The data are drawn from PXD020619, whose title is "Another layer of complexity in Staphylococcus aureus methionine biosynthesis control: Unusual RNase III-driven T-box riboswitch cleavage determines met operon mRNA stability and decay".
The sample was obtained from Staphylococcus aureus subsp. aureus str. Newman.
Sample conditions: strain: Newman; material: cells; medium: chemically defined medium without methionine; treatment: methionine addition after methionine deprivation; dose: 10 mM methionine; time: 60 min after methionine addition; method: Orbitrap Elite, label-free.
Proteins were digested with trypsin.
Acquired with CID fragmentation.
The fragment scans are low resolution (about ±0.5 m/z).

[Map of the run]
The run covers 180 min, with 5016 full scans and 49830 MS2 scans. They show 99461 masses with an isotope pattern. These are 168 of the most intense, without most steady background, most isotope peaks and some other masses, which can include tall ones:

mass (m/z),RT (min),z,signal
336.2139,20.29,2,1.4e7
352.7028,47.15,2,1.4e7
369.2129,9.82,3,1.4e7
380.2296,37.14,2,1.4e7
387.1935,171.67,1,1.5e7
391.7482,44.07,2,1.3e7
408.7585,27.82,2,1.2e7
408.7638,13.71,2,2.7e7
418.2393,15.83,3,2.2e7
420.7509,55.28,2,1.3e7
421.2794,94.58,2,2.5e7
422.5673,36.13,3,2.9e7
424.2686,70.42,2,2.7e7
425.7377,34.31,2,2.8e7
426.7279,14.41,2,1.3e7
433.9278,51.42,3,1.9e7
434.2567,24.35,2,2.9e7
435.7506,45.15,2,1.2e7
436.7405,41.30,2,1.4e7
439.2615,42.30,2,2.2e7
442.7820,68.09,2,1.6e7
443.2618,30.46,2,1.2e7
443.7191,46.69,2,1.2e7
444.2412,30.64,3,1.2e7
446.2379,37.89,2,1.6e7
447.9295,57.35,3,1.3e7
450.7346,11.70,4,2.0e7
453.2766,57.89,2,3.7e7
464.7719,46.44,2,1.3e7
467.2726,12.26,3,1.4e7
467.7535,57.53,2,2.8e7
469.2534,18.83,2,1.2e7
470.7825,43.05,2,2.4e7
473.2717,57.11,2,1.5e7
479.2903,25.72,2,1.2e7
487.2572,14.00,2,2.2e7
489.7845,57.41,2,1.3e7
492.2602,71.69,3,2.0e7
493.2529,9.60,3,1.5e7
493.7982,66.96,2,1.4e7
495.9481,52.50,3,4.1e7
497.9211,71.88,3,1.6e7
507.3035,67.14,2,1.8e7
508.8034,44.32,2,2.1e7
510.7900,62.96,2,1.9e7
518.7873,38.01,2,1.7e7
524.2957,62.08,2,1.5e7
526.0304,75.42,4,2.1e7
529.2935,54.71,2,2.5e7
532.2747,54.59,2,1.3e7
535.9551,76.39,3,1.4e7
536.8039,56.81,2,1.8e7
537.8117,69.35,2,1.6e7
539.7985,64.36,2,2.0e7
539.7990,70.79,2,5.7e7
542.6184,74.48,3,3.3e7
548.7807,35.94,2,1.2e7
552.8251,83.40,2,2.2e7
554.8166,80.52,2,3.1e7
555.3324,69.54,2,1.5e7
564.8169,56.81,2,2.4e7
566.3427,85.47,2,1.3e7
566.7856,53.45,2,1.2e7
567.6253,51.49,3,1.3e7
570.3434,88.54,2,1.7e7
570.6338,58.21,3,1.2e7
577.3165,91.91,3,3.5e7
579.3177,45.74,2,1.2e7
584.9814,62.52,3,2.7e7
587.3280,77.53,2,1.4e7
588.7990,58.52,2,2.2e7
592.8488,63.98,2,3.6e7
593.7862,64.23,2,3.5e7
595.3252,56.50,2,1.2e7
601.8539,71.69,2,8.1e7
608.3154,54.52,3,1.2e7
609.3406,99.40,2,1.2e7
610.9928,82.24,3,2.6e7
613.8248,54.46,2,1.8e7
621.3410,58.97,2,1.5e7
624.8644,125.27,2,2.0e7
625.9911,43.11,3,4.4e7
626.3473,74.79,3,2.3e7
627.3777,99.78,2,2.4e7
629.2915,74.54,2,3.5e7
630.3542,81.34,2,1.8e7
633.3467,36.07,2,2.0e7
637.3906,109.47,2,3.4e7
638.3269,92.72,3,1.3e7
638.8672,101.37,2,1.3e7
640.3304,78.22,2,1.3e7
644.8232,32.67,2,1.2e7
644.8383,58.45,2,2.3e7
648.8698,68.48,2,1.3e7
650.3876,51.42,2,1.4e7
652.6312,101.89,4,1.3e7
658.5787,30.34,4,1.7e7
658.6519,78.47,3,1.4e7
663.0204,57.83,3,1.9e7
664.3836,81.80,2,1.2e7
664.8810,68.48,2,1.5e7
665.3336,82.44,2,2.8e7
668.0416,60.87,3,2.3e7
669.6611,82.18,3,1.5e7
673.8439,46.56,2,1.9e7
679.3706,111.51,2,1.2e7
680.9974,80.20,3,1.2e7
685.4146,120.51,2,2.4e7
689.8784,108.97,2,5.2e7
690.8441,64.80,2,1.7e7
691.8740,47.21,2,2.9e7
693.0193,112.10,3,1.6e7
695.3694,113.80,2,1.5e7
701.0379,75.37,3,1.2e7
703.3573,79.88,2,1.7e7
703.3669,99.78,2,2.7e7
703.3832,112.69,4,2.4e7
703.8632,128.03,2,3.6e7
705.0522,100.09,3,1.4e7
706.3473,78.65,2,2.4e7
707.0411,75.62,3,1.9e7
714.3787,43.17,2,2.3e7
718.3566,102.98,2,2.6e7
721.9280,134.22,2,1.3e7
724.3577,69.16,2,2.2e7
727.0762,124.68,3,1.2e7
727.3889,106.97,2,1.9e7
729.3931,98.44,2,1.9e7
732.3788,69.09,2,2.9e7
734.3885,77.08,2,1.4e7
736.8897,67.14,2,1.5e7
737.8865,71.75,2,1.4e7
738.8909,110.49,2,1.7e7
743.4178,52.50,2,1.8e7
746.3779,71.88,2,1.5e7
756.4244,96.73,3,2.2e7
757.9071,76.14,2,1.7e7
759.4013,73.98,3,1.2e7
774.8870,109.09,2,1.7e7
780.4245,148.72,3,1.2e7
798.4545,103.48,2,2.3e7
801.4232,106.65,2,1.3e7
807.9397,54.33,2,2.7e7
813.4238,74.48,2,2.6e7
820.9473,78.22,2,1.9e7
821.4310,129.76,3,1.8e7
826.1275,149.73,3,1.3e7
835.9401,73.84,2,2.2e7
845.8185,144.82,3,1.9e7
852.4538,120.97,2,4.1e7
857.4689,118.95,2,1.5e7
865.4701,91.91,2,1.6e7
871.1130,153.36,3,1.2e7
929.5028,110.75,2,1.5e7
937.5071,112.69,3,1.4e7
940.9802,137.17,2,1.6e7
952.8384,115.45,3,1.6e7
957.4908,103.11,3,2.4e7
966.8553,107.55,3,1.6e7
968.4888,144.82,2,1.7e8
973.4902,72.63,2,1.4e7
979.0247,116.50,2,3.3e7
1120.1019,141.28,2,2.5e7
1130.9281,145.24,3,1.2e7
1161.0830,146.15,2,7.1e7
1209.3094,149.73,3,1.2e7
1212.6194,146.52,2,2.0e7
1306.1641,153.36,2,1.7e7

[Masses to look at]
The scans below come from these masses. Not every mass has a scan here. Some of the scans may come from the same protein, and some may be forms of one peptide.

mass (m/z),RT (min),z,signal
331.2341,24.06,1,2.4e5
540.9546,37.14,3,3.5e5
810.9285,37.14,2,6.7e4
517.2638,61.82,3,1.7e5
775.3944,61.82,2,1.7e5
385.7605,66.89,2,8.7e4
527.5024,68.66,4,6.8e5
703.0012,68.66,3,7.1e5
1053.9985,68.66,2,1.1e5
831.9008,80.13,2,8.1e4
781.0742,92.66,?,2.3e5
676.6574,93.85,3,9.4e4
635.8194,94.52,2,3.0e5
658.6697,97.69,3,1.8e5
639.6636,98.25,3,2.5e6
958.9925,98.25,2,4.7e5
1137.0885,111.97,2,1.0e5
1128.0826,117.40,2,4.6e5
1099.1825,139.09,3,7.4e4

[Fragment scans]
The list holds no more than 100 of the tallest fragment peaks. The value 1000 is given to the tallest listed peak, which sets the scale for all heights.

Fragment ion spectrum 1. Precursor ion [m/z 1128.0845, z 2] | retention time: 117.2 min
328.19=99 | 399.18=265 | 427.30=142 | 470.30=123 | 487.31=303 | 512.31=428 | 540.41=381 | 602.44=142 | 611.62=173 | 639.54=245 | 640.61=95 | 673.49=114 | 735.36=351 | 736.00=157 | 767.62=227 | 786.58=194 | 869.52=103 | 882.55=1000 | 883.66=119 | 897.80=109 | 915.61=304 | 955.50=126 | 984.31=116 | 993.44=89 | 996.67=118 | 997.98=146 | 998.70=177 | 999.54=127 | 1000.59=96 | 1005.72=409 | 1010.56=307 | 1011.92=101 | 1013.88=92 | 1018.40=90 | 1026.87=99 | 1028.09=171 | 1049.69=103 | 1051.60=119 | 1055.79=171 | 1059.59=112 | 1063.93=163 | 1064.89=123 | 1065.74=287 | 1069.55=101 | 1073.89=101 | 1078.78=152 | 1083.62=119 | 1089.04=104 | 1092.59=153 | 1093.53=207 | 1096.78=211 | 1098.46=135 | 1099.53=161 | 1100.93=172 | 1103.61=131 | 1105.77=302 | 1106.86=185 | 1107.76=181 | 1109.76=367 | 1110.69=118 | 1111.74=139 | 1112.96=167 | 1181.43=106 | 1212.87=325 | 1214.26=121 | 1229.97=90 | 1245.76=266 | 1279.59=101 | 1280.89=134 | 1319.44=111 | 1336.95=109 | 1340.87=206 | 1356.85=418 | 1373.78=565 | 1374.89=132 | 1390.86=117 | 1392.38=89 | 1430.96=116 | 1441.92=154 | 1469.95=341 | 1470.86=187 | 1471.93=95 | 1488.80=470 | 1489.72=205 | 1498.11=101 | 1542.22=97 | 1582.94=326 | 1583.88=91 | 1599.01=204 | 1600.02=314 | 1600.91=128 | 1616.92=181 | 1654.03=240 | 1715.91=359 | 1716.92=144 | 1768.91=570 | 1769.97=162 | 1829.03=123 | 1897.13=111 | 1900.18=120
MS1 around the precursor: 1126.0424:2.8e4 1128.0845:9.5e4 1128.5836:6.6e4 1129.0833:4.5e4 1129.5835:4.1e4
Top hit: unknown

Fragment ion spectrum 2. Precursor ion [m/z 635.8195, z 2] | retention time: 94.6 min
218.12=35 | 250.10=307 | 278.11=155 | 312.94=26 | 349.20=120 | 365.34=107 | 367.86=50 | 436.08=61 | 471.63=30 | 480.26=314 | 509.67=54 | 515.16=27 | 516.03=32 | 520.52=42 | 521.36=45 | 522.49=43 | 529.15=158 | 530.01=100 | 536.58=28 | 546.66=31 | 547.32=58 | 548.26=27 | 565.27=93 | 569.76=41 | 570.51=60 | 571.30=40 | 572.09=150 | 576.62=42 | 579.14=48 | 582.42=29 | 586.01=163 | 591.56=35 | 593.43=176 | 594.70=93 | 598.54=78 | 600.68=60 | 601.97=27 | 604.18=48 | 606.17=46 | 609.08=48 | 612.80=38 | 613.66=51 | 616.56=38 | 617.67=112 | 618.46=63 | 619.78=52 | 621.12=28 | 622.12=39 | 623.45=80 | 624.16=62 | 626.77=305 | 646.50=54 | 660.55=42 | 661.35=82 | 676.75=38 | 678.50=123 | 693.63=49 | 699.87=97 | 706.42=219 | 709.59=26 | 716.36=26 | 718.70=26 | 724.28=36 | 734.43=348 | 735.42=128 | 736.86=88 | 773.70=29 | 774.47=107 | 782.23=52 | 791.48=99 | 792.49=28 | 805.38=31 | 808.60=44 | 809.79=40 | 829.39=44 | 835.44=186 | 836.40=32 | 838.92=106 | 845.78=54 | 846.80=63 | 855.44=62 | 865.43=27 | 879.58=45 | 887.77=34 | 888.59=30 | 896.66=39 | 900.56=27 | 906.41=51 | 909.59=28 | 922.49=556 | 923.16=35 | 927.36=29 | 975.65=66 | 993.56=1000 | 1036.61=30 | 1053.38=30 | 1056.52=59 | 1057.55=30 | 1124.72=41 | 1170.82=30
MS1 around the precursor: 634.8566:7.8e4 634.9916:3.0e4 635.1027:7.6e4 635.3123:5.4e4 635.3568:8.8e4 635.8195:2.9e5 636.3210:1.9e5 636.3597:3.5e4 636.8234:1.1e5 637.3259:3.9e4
Top hit: [Carbamidomethyl]-GYASELIDFAK (0.80); none of these (0.20)
Protein: Uncharacterized N-acetyltransferase SAV1176 (SAV1176, Q931T2) (or a close relative), if the peptide is right
Matched peaks: 218.12 is y(2), 250.10 is a(2), 278.11 is b(2), 349.20 is b(3), 365.34 is y(3), 480.26 is y(4), 547.32 is b(5)-H2O, 548.26 is b(5)-H2O M+1, 565.27 is b(5), 593.43 is y(5), 626.77 is precursor-H2O^2, 706.42 is y(6), 791.48 is b(7), 792.49 is b(7) M+1, 835.44 is y(7), 836.40 is y(7) M+1, 906.41 is b(8), 922.49 is y(8), 975.65 is y(9)-H2O, 993.56 is y(9)

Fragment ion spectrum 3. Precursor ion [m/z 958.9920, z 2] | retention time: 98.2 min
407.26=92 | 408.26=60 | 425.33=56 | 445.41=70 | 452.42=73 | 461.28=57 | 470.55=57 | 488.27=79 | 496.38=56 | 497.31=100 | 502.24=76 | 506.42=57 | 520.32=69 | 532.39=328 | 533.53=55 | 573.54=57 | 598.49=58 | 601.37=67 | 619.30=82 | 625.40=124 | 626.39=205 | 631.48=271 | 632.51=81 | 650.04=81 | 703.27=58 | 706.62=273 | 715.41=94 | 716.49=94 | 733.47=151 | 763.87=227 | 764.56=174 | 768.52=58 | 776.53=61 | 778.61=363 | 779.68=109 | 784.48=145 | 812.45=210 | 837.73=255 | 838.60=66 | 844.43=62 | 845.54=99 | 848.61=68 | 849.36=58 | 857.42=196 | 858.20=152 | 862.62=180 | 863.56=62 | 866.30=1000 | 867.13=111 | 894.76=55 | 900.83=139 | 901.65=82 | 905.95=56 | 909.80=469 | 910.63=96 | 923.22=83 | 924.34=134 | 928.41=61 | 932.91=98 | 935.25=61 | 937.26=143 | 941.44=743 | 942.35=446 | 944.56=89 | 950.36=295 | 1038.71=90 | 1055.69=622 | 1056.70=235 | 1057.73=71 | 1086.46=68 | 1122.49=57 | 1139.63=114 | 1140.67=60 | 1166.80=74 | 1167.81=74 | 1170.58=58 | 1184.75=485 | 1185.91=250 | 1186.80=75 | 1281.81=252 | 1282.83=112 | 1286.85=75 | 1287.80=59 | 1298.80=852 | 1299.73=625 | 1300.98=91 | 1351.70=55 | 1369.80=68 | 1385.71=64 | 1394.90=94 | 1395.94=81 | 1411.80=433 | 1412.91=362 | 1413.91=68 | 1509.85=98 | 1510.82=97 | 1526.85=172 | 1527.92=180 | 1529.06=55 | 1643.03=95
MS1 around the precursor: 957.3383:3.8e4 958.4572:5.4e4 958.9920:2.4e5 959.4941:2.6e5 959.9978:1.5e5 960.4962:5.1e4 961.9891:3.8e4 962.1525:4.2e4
Top hit: VSGFDLNENYFVSGLKK (0.99)
Protein: Phosphoribosylamine--glycine ligase (purD, P65895)
Matched peaks: 445.41 is y(4), 488.27 is b(5)-H2O, 506.42 is b(5), 532.39 is y(5), 533.53 is y(5) M+1, 601.37 is b(6)-H2O, 619.30 is b(6), 631.48 is y(6), 632.51 is y(6) M+1, 650.04 is y(11)^2, 706.62 is y(12)^2, 715.41 is b(7)-H2O, 733.47 is b(7), 778.61 is y(7), 779.68 is y(7) M+1, 837.73 is y(14)^2, 844.43 is b(8)-H2O, 845.54 is b(8)-NH3, 862.62 is b(8), 863.56 is b(8) M+1, 866.30 is y(15)^2, 909.80 is y(16)^2, 941.44 is y(8), 942.35 is y(8) M+1, 950.36 is precursor-H2O^2, 1055.69 is y(9), 1056.70 is y(9) M+1, 1122.49 is b(10)-NH3, 1139.63 is b(10), 1140.67 is b(10) M+1, 1166.80 is y(10)-H2O, 1184.75 is y(10), 1185.91 is y(10) M+1, 1298.80 is y(11), 1299.73 is y(11) M+1, 1385.71 is b(12), 1411.80 is y(12), 1412.91 is y(12) M+1, 1509.85 is y(13)-NH3, 1510.82 is y(13)-NH3 M+1, 1526.85 is y(13), 1527.92 is y(13) M+1

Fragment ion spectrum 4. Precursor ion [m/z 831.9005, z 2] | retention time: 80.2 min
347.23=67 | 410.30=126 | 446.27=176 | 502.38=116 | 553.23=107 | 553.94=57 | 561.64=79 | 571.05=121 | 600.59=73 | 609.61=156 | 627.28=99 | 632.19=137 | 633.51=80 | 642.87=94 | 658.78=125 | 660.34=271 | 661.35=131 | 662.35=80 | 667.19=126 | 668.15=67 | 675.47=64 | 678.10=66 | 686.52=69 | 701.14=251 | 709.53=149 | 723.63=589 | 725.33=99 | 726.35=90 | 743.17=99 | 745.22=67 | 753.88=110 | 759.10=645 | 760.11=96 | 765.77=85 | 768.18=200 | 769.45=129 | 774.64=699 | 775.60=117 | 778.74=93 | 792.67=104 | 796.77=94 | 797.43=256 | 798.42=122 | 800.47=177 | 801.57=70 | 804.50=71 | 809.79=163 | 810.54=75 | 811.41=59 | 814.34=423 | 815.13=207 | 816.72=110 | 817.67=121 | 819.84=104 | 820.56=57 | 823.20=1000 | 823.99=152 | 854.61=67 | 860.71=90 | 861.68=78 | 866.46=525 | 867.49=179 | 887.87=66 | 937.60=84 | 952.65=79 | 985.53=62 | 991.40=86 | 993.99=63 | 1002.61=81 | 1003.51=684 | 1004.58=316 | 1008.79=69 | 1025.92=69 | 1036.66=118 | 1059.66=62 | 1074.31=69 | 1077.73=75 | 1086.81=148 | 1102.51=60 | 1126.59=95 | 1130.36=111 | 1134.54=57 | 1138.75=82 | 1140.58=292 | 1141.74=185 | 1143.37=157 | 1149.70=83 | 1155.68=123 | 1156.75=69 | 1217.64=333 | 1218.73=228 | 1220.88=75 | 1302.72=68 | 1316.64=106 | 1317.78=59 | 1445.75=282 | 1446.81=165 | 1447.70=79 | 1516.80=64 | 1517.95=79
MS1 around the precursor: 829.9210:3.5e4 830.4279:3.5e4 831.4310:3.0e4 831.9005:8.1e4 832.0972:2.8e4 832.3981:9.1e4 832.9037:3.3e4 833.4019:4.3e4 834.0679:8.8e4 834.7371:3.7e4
Top hit: DFFLHHGFTDVEAK (0.99)
Protein: Uncharacterized N-acetyltransferase SAV1176 (SAV1176, Q931T2) (or a close relative)
Matched peaks: 347.23 is y(3), 410.30 is b(3), 446.27 is y(4), 502.38 is y(9)^2, 571.05 is y(10)^2, 660.34 is b(5), 661.35 is b(5) M+1, 662.35 is y(6), 701.14 is y(12)^2, 723.63 is b(12)^2, 759.10 is b(13)^2, 769.45 is a(6), 774.64 is y(13)^2, 797.43 is b(6), 798.42 is b(6) M+1, 823.20 is precursor-H2O^2, 866.46 is y(8), 867.49 is y(8) M+1, 985.53 is y(9)-H2O, 1003.51 is y(9), 1004.58 is y(9) M+1, 1102.51 is b(9), 1140.58 is y(10), 1141.74 is y(10) M+1, 1217.64 is b(10), 1218.73 is b(10) M+1, 1316.64 is b(11), 1317.78 is b(11) M+1, 1445.75 is b(12), 1446.81 is b(12) M+1, 1516.80 is b(13)

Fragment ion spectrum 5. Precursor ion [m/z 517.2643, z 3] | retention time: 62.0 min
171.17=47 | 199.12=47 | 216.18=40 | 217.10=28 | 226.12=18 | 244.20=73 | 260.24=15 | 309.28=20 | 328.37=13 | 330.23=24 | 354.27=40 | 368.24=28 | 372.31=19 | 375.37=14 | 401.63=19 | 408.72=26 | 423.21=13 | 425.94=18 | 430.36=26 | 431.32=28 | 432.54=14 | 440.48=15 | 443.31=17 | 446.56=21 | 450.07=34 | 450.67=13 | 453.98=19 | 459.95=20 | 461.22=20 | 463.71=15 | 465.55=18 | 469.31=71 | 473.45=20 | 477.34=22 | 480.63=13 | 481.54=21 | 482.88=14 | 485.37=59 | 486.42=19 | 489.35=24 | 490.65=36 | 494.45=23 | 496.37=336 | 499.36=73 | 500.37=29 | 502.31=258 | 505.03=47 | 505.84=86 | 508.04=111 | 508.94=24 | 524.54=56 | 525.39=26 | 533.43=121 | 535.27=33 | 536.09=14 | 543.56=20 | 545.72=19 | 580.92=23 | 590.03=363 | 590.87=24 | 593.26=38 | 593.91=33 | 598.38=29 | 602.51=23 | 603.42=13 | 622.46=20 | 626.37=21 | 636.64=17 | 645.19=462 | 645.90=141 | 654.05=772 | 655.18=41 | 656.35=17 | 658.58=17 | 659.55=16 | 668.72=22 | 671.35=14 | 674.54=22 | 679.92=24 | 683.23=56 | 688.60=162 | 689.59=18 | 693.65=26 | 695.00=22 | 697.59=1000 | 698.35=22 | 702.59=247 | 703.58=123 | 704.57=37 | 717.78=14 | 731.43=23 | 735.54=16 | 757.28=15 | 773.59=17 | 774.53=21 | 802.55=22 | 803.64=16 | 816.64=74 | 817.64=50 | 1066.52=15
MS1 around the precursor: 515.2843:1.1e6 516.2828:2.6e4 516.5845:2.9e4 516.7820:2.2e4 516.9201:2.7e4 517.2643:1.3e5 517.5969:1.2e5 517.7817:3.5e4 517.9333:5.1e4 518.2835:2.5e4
Top hit: [Carbamidomethyl]-VSQIQSDHLFYR (0.85); none of these (0.15)
Protein: Phosphoribosylamine--glycine ligase (purD, P65895)
Matched peaks: 216.18 is a(2), 244.20 is b(2), 354.27 is b(3)-H2O, 469.31 is y(7)^2, 533.43 is y(8)^2 or b(9)^2, 590.03 is y(9)^2, 598.38 is y(4), 645.19 is y(10)-H2O^2, 654.05 is y(10)^2, 688.60 is b(11)^2 or y(11)-H2O^2, 697.59 is y(11)^2

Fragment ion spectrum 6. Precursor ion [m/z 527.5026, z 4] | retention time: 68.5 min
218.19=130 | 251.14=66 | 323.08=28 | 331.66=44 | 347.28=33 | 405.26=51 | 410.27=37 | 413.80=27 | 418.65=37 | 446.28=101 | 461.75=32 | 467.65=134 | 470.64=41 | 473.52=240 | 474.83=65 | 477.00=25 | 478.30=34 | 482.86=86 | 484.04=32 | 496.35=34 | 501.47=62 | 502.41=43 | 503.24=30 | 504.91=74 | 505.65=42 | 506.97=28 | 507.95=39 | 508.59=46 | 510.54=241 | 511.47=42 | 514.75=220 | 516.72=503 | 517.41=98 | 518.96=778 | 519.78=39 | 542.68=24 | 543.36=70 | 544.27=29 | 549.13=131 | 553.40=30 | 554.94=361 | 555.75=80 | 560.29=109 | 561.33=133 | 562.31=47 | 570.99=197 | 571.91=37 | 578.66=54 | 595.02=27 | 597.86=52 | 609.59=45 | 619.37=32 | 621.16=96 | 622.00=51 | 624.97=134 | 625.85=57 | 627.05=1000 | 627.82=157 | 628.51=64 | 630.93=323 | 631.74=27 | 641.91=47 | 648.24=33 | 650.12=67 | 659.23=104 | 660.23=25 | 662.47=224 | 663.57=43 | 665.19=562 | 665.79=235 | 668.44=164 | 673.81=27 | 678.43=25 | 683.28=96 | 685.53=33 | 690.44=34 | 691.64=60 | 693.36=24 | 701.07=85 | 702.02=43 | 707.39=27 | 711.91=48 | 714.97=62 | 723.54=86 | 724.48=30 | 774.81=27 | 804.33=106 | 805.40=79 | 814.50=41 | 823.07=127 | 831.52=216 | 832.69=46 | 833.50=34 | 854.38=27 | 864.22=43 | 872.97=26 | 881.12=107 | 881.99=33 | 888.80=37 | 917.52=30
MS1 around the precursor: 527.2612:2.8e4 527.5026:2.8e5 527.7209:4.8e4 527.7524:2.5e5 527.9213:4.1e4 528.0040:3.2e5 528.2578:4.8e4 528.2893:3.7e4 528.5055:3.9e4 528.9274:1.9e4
Against scan 4, this peptide measures about 444.19 Da heavier. Shared peaks include that scan's y(3), y(4), y(6), y(10)^2 and y(12)^2. Moved by the same mass: that scan's b(3) to 854.38 (b(7) here).
Top hit: NDSKDFFLHHGFTDVEAK (0.99)
Protein: Uncharacterized N-acetyltransferase SAV1176 (SAV1176, Q931T2) (or a close relative)
Matched peaks: 218.19 is y(2), 347.28 is y(3), 446.28 is y(4), 482.86 is b(12)^3, 516.72 is y(13)^3 or b(13)^3, 554.94 is b(14)^3 or y(14)^3, 560.29 is b(5), 561.33 is y(5), 562.31 is y(5) M+1, 570.99 is y(10)^2, 627.05 is y(16)^3 or y(11)^2, 630.93 is b(16)^3, 662.47 is y(6), 663.57 is y(6) M+1, 665.19 is y(17)^3, 701.07 is y(12)^2, 707.39 is b(6), 723.54 is b(12)^2, 831.52 is b(14)^2, 854.38 is b(7), 881.12 is b(15)^2

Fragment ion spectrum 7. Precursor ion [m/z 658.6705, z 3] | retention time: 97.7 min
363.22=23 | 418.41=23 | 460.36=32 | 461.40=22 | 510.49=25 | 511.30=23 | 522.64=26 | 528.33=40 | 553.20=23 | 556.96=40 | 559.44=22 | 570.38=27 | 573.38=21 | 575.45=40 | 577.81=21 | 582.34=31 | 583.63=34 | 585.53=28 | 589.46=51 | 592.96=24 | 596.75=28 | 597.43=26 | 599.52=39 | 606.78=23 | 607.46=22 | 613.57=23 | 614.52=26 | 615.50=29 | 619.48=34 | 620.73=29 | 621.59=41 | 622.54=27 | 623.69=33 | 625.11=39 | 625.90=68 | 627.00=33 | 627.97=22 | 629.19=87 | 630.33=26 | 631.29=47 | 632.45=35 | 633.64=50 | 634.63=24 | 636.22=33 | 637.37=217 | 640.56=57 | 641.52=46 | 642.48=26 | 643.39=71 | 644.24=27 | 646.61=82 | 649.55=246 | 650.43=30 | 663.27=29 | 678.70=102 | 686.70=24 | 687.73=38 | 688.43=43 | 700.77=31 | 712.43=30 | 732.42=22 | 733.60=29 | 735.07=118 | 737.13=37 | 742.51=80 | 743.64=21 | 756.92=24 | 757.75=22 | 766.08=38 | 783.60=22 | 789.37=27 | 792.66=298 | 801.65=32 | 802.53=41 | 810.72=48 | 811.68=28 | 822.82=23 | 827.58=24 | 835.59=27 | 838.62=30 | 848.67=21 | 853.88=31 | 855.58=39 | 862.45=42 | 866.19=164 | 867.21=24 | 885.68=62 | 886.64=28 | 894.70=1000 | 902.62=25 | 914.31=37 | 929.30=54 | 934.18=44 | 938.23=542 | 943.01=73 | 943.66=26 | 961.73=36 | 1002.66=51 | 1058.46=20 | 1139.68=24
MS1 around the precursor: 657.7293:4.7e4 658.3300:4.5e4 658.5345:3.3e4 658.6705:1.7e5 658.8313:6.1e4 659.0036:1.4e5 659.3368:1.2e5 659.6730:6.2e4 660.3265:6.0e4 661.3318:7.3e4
Relative to scan 3, the neutral mass is about 57.02 Da heavier. The peaks in common include scan 3's b(8). Moved by the same mass, divided by the ion's charge: that scan's y(5) to 589.46, y(6) to 688.43, y(7) to 835.59, y(11)^2 to 678.70, y(12)^2 to 735.07.
Top hit: VSGFDLNENYFVSGLK[Carbamidomethyl]K (0.65); VSGFDLNENYFVSGLKK[Carbamidomethyl] (0.05); none of these (0.30)
Protein: Phosphoribosylamine--glycine ligase (purD, P65895), if the peptide is right
Matched peaks (best match): 589.46 is y(5), 678.70 is y(11)^2, 688.43 is y(6), 735.07 is y(12)^2, 792.66 is y(13)^2, 835.59 is y(7), 862.45 is b(8), 866.19 is y(14)^2, 894.70 is y(15)^2, 938.23 is y(16)^2

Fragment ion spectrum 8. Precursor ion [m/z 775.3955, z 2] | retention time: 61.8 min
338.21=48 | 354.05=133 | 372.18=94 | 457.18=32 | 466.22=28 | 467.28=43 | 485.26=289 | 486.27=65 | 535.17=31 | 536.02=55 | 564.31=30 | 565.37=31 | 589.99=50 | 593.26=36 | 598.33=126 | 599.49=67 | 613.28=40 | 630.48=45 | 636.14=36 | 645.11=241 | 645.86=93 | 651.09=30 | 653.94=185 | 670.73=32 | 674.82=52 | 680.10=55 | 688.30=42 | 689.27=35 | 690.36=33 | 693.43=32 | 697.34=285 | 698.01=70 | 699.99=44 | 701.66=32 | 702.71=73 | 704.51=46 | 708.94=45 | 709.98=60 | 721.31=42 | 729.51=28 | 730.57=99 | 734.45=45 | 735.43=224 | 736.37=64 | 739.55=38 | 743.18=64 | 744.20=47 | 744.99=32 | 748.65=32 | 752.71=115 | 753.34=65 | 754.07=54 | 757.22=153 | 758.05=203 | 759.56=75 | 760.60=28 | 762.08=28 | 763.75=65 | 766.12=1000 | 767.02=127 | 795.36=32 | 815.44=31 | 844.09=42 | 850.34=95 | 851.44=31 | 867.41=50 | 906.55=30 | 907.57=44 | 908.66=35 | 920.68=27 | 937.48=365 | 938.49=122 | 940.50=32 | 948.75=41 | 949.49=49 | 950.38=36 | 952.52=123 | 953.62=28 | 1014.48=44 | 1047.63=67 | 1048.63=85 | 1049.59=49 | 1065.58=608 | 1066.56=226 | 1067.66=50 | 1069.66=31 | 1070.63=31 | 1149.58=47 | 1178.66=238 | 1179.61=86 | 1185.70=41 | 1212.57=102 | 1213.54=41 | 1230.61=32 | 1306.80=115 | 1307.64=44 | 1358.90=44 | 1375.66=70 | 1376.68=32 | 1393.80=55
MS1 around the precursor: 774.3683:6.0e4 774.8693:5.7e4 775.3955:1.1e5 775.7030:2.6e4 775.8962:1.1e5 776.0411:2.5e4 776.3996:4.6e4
The same neutral mass as scan 5, at another charge and at about the same time. The peaks in common include that scan's y(4), y(10)^2 and y(11)^2.
Top hit: [Carbamidomethyl]-VSQIQSDHLFYR (0.85); none of these (0.15)
Protein: Phosphoribosylamine--glycine ligase (purD, P65895)
Matched peaks: 338.21 is y(2), 372.18 is b(3), 485.26 is y(3) or b(4), 598.33 is y(4), 613.28 is b(5), 653.94 is y(10)^2, 697.34 is y(11)^2, 735.43 is y(5), 736.37 is y(5) M+1, 766.12 is precursor-H2O^2, 815.44 is b(7), 850.34 is y(6), 851.44 is y(6) M+1, 937.48 is y(7), 938.49 is y(7) M+1, 952.52 is b(8), 953.62 is b(8) M+1, 1065.58 is y(8), 1066.56 is y(8) M+1, 1178.66 is y(9), 1179.61 is y(9) M+1, 1212.57 is b(10), 1213.54 is b(10) M+1, 1306.80 is y(10), 1307.64 is y(10) M+1, 1393.80 is y(11)

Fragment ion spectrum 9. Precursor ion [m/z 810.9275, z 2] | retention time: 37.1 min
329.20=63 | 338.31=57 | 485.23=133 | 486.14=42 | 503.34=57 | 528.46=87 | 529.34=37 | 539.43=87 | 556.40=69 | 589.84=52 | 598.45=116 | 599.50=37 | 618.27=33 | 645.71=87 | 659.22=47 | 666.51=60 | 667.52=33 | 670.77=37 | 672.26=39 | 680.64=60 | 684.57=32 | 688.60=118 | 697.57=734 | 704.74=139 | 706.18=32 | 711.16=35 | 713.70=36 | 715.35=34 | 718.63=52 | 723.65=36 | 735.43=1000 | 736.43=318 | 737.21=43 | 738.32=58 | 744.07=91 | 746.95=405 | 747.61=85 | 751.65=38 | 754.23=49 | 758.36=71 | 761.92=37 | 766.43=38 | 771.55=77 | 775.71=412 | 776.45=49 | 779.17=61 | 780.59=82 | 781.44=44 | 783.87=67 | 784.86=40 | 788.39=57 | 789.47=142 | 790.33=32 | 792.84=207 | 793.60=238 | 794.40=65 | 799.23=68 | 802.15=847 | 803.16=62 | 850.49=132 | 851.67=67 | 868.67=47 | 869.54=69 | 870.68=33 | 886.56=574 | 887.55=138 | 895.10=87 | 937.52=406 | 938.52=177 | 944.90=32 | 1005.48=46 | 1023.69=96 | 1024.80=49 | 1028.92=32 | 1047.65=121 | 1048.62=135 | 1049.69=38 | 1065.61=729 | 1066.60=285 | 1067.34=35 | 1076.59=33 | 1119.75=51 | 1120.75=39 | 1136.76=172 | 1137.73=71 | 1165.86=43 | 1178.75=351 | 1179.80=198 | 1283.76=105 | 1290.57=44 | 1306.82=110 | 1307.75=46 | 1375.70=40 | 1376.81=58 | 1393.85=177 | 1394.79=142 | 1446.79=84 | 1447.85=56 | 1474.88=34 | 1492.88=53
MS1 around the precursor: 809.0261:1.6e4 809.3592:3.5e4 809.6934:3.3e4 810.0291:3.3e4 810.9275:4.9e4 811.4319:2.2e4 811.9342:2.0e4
Relative to scan 8, this peptide measures about 71.06 Da heavier. Recurring here: that scan's y(5), y(6), y(7), y(8), y(9), y(10), y(11) and y(11)^2. Shifted by that mass: that scan's b(5) to 684.57 (b(6) here), b(7) to 886.56 (b(8) here), b(8) to 1023.69 (b(9) here), b(10) to 1283.76 (b(11) here).
Top hit: KVSQIQSDHLFYR (0.99)
Protein: Phosphoribosylamine--glycine ligase (purD, P65895)
Matched peaks: 338.31 is y(2), 485.23 is y(3), 486.14 is y(3) M+1, 528.46 is a(5), 539.43 is b(5)-NH3, 556.40 is b(5), 598.45 is y(4), 599.50 is y(4) M+1, 666.51 is b(6)-H2O, 684.57 is b(6), 688.60 is y(11)-H2O^2, 697.57 is y(11)^2, 735.43 is y(5), 736.43 is y(5) M+1, 746.95 is y(12)^2, 771.55 is b(7), 802.15 is precursor-H2O^2, 850.49 is y(6), 851.67 is y(6) M+1, 868.67 is b(8)-H2O, 869.54 is b(8)-NH3, 870.68 is b(8)-NH3 M+1, 886.56 is b(8), 887.55 is b(8) M+1, 937.52 is y(7), 938.52 is y(7) M+1, 1023.69 is b(9), 1024.80 is b(9) M+1, 1047.65 is y(8)-H2O, 1048.62 is y(8)-NH3, 1049.69 is y(8)-NH3 M+1, 1065.61 is y(8), 1066.60 is y(8) M+1, 1119.75 is b(10)-NH3, 1120.75 is b(10)-NH3 M+1, 1136.76 is b(10), 1137.73 is b(10) M+1, 1178.75 is y(9), 1179.80 is y(9) M+1, 1283.76 is b(11), 1306.82 is y(10), 1307.75 is y(10) M+1, 1375.70 is y(11)-H2O, 1376.81 is y(11)-NH3, 1393.85 is y(11), 1394.79 is y(11) M+1, 1446.79 is b(12), 1447.85 is b(12) M+1, 1474.88 is y(12)-H2O, 1492.88 is y(12)

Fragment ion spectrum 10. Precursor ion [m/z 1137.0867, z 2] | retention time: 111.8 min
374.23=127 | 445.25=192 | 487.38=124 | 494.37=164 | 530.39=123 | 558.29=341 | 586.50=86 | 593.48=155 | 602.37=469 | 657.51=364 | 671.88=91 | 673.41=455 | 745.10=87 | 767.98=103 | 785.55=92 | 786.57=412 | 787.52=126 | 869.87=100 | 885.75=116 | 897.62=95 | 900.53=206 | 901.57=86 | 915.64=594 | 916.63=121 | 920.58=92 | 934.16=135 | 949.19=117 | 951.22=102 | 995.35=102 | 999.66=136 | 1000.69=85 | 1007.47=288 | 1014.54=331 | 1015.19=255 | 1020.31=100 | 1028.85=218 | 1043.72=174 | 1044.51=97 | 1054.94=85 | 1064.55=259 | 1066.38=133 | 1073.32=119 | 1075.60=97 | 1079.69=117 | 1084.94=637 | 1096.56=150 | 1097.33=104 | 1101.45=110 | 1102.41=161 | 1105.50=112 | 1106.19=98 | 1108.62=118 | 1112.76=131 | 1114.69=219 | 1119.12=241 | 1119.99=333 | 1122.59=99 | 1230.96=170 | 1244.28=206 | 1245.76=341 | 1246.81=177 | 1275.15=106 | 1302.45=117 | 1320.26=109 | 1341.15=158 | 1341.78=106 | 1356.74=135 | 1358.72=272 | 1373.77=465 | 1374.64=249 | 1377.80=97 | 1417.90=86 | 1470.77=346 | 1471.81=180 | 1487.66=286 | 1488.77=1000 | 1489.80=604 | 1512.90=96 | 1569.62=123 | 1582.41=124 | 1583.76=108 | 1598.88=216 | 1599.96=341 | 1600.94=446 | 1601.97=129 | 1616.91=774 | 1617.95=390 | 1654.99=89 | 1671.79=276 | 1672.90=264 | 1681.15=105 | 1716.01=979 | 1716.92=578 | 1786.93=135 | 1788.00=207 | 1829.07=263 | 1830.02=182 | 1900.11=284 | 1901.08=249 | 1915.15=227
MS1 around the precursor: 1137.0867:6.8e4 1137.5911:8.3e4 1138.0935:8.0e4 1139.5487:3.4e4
Top hit: M[Oxidation]IIAIVQDQDSQELADQLVK (0.99)
Protein: Uncharacterized protein (NWMN_0447, A0A0H3K740)
Matched peaks: 374.23 is b(3), 445.25 is b(4), 487.38 is y(4), 530.39 is a(5), 558.29 is b(5), 602.37 is y(5), 657.51 is b(6), 673.41 is y(6), 745.10 is y(13)^2, 785.55 is b(7), 786.57 is y(7), 787.52 is y(7) M+1, 897.62 is y(8)-H2O, 900.53 is b(8), 901.57 is b(8) M+1, 915.64 is y(8), 916.63 is y(8) M+1, 1028.85 is b(9), 1043.72 is y(9), 1245.76 is y(11), 1246.81 is y(11) M+1, 1341.78 is b(12)-NH3, 1356.74 is y(12)-NH3, 1358.72 is b(12), 1373.77 is y(12), 1374.64 is y(12) M+1, 1470.77 is b(13)-NH3 or y(13)-H2O, 1487.66 is b(13), 1488.77 is y(13), 1489.80 is y(13) M+1, 1583.76 is b(14)-NH3, 1598.88 is y(14)-H2O, 1600.94 is b(14), 1601.97 is b(14) M+1, 1616.91 is y(14), 1617.95 is y(14) M+1, 1671.79 is b(15), 1672.90 is b(15) M+1, 1716.01 is y(15), 1716.92 is y(15) M+1, 1786.93 is b(16), 1829.07 is y(16), 1830.02 is y(16) M+1, 1900.11 is y(17), 1901.08 is y(17) M+1, 1915.15 is b(17)

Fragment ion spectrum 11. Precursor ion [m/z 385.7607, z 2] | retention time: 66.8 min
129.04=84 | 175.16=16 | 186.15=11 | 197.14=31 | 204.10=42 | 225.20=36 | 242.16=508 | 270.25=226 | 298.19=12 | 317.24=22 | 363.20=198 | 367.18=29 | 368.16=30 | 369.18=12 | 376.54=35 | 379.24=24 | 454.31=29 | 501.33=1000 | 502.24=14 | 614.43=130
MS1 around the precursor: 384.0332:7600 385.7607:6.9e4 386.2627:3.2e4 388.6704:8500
Top hit: [Carbamidomethyl]-VILAIGK (0.85); none of these (0.15)
Protein: Phosphoribosylamine--glycine ligase (purD, P65895)
Matched peaks: 129.04 is a(1) or y(1)-H2O, 186.15 is y(2)-H2O, 204.10 is y(2), 242.16 is a(2), 270.25 is b(2), 317.24 is y(3), 454.31 is b(4), 501.33 is y(5), 502.24 is y(5) M+1, 614.43 is y(6)

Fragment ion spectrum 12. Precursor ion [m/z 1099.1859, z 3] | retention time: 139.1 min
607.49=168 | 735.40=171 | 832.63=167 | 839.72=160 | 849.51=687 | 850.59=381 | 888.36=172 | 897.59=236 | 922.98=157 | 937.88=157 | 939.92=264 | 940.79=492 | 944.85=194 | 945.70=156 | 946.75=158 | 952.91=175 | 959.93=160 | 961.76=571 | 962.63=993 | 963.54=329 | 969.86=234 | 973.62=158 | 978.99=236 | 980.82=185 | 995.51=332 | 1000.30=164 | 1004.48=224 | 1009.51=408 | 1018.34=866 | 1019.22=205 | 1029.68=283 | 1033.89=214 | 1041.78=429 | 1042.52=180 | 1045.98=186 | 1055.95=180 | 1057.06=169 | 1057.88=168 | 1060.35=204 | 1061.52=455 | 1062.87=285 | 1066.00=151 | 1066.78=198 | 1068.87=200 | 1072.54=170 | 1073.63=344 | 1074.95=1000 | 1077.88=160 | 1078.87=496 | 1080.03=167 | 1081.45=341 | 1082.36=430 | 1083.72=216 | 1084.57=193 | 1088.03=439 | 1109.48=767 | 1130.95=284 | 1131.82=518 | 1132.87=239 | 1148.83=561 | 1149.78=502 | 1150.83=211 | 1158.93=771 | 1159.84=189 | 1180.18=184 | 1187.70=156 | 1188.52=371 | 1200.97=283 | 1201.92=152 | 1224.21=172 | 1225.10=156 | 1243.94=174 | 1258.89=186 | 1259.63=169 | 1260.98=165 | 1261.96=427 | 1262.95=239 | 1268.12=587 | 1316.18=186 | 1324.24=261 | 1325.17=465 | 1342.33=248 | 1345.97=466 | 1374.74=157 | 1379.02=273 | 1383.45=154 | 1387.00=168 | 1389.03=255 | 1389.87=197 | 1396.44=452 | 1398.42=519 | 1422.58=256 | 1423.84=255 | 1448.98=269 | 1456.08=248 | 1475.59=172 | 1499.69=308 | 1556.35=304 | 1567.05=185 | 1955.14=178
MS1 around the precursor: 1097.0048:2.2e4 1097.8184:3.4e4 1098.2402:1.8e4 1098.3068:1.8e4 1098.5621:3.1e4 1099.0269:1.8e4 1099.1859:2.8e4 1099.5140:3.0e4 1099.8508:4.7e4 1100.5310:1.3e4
Top hit: [Carbamidomethyl]-AGNTTFLC[Carbamidomethyl]GVNDDRVDEILSVINQTC[Carbamidomethyl]GNR (0.45); none of these (0.55)
Protein: Uncharacterized protein (NWMN_0447, A0A0H3K740), if the peptide is right
Matched peaks: 607.49 is y(5), 735.40 is y(6), 832.63 is y(7)-NH3, 839.72 is b(15)^2, 849.51 is y(7), 850.59 is y(7) M+1, 937.88 is y(16)^2, 961.76 is b(17)^2, 962.63 is y(8), 963.54 is y(8) M+1, 1018.34 is b(18)^2, 1061.52 is y(9), 1074.95 is b(19)^2, 1078.87 is b(10), 1080.03 is b(10) M+1, 1109.48 is b(20)-H2O^2 or y(19)^2, 1148.83 is y(10), 1149.78 is y(10) M+1, 1158.93 is b(21)-H2O^2 or y(20)^2, 1187.70 is y(21)^2, 1224.21 is b(22)^2, 1261.96 is y(11), 1262.95 is y(11) M+1, 1324.24 is y(23)^2, 1374.74 is y(12), 1387.00 is b(25)-H2O^2

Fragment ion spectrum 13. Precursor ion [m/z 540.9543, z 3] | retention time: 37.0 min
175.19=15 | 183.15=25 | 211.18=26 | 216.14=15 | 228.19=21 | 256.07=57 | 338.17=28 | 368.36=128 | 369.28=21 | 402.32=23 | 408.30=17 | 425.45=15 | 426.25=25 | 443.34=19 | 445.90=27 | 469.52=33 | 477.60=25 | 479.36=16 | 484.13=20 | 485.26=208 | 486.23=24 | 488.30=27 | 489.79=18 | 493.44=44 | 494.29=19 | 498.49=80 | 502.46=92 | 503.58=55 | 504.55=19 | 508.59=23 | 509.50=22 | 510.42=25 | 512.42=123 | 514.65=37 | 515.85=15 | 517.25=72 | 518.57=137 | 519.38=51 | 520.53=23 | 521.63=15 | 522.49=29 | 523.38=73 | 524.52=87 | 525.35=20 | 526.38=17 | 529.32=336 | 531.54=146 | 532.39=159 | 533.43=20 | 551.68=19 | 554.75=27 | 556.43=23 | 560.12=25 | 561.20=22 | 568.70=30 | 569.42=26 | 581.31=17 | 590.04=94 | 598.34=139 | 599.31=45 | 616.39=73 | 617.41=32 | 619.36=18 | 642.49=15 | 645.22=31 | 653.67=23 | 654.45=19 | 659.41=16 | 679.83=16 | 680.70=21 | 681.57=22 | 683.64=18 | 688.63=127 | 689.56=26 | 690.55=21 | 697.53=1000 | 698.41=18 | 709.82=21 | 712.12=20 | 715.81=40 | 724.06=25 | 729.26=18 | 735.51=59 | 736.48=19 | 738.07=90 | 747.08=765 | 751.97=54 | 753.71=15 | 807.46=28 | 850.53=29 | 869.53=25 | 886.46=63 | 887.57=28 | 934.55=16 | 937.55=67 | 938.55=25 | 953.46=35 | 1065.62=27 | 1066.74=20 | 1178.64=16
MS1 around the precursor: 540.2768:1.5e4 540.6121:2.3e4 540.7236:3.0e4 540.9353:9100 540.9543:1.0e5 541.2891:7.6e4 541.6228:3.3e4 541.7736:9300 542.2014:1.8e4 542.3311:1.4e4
Same neutral mass as scan 9, at another charge and at about the same time. Shared peaks include that scan's y(4), y(5), y(6), y(7), y(8), y(9), y(11)^2 and y(12)^2.
Top hit: KVSQIQSDHLFYR (0.99)
Protein: Phosphoribosylamine--glycine ligase (purD, P65895)
Matched peaks: 211.18 is b(2)-NH3, 228.19 is b(2), 338.17 is y(2), 368.36 is y(5)^2, 485.26 is y(3), 486.23 is y(3) M+1, 512.42 is b(9)^2, 524.52 is y(8)-H2O^2, 556.43 is b(5), 590.04 is y(9)^2, 598.34 is y(4), 599.31 is y(4) M+1, 688.63 is y(11)-H2O^2, 697.53 is y(11)^2, 724.06 is b(12)^2, 735.51 is y(5), 736.48 is y(5) M+1, 738.07 is y(12)-H2O^2, 747.08 is y(12)^2, 850.53 is y(6), 886.46 is b(8), 887.57 is b(8) M+1, 937.55 is y(7), 938.55 is y(7) M+1, 1065.62 is y(8), 1066.74 is y(8) M+1, 1178.64 is y(9)

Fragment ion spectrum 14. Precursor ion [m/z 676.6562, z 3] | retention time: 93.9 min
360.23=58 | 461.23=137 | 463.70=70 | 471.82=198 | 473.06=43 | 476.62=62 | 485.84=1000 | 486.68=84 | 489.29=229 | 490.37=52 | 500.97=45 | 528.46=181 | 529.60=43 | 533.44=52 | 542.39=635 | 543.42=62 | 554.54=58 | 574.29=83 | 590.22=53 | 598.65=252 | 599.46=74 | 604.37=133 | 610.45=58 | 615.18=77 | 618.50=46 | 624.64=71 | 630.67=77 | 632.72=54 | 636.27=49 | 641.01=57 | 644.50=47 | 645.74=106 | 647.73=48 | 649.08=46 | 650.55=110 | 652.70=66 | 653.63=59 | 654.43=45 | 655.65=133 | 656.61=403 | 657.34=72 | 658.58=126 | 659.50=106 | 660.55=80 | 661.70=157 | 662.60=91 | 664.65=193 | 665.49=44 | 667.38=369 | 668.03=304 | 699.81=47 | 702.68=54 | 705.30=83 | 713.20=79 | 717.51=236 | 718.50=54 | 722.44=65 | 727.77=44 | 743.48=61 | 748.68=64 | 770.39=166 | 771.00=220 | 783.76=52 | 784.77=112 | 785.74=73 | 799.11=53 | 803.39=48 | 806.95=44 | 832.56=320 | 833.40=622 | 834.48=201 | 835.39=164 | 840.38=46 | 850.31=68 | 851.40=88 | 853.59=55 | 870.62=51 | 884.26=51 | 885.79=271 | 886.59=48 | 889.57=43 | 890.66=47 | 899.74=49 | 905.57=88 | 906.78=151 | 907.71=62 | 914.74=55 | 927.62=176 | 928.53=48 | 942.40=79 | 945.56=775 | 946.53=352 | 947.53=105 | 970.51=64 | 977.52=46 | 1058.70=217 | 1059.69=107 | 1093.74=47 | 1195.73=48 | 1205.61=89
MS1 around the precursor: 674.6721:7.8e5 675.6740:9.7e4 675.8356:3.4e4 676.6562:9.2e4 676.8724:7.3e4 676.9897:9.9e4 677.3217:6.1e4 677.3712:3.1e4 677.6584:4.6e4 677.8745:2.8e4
Top hit: M[Oxidation]E[Dehydrated]SDLMQHIIDLDEGKR (0.70); M[Oxidation]ESD[Dehydrated]LMQHIIDLDEGKR (0.10); M[Oxidation]ES[Dehydrated]DLMQHIIDLDEGKR (0.10)
Protein: Phosphoribosylamine--glycine ligase (purD, P65895)
Matched peaks (best match): 360.23 is y(3), 461.23 is b(4), 485.84 is b(8)^2 or y(12)^3, 489.29 is y(4), 490.37 is y(4) M+1, 542.39 is b(9)^2, 574.29 is b(5), 598.65 is y(10)^2, 604.37 is y(5), 656.61 is b(11)^2, 705.30 is b(6), 717.51 is y(6), 718.50 is y(6) M+1, 770.39 is b(13)^2, 784.77 is y(13)^2, 832.56 is y(7), 833.40 is b(7), 834.48 is b(7) M+1, 885.79 is y(15)^2, 927.62 is b(16)^2 or y(8)-H2O, 945.56 is y(8), 946.53 is y(8) M+1, 970.51 is b(8), 1058.70 is y(9), 1059.69 is y(9) M+1, 1195.73 is y(10)

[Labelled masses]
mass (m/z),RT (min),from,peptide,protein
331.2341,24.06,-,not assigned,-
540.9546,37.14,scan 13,KVSQIQSDHLFYR,purD
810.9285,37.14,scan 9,KVSQIQSDHLFYR,purD
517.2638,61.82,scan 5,[Carbamidomethyl]-VSQIQSDHLFYR,purD
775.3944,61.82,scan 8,[Carbamidomethyl]-VSQIQSDHLFYR,purD
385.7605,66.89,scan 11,[Carbamidomethyl]-VILAIGK,purD
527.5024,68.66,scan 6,NDSKDFFLHHGFTDVEAK,SAV1176 (or a close relative)
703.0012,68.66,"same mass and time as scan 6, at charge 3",NDSKDFFLHHGFTDVEAK,SAV1176 (or a close relative)
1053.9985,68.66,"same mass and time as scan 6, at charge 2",NDSKDFFLHHGFTDVEAK,SAV1176 (or a close relative)
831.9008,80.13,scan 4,DFFLHHGFTDVEAK,SAV1176 (or a close relative)
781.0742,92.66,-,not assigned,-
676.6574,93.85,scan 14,M[Oxidation]E[Dehydrated]SDLMQHIIDLDEGKR (site uncertain),purD
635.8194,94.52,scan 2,[Carbamidomethyl]-GYASELIDFAK (uncertain),"SAV1176 (or a close relative), if the peptide is right"
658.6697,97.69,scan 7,VSGFDLNENYFVSGLK[Carbamidomethyl]K (uncertain),"purD, if the peptide is right"
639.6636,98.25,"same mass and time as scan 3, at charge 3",VSGFDLNENYFVSGLKK,purD
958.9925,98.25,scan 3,VSGFDLNENYFVSGLKK,purD
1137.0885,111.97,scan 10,M[Oxidation]IIAIVQDQDSQELADQLVK,Uncharacterized protein (A0A0H3K740)
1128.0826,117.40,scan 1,not assigned,-
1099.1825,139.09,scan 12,[Carbamidomethyl]-AGNTTFLC[Carbamidomethyl]GVNDDRVDEILSVINQTC[Carbamidomethyl]GNR (only a guess),"Uncharacterized protein (A0A0H3K740), if the peptide is right"

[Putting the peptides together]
- Scans 3, 5, 8, 9, 11, 13 and 14: 5 peptides of Phosphoribosylamine--glycine ligase (purD, P65895). These scans cover residues 298-314, 344-360, 372-378 and 392-404 of its 415 residues. Scan 7 may belong here too.
- Scans 4 and 6: 2 peptides of Uncharacterized N-acetyltransferase SAV1176 (SAV1176, Q931T2). These scans cover residues 117-134 of its 148 residues. Each could also come from a close relative. Scan 2 may belong here too.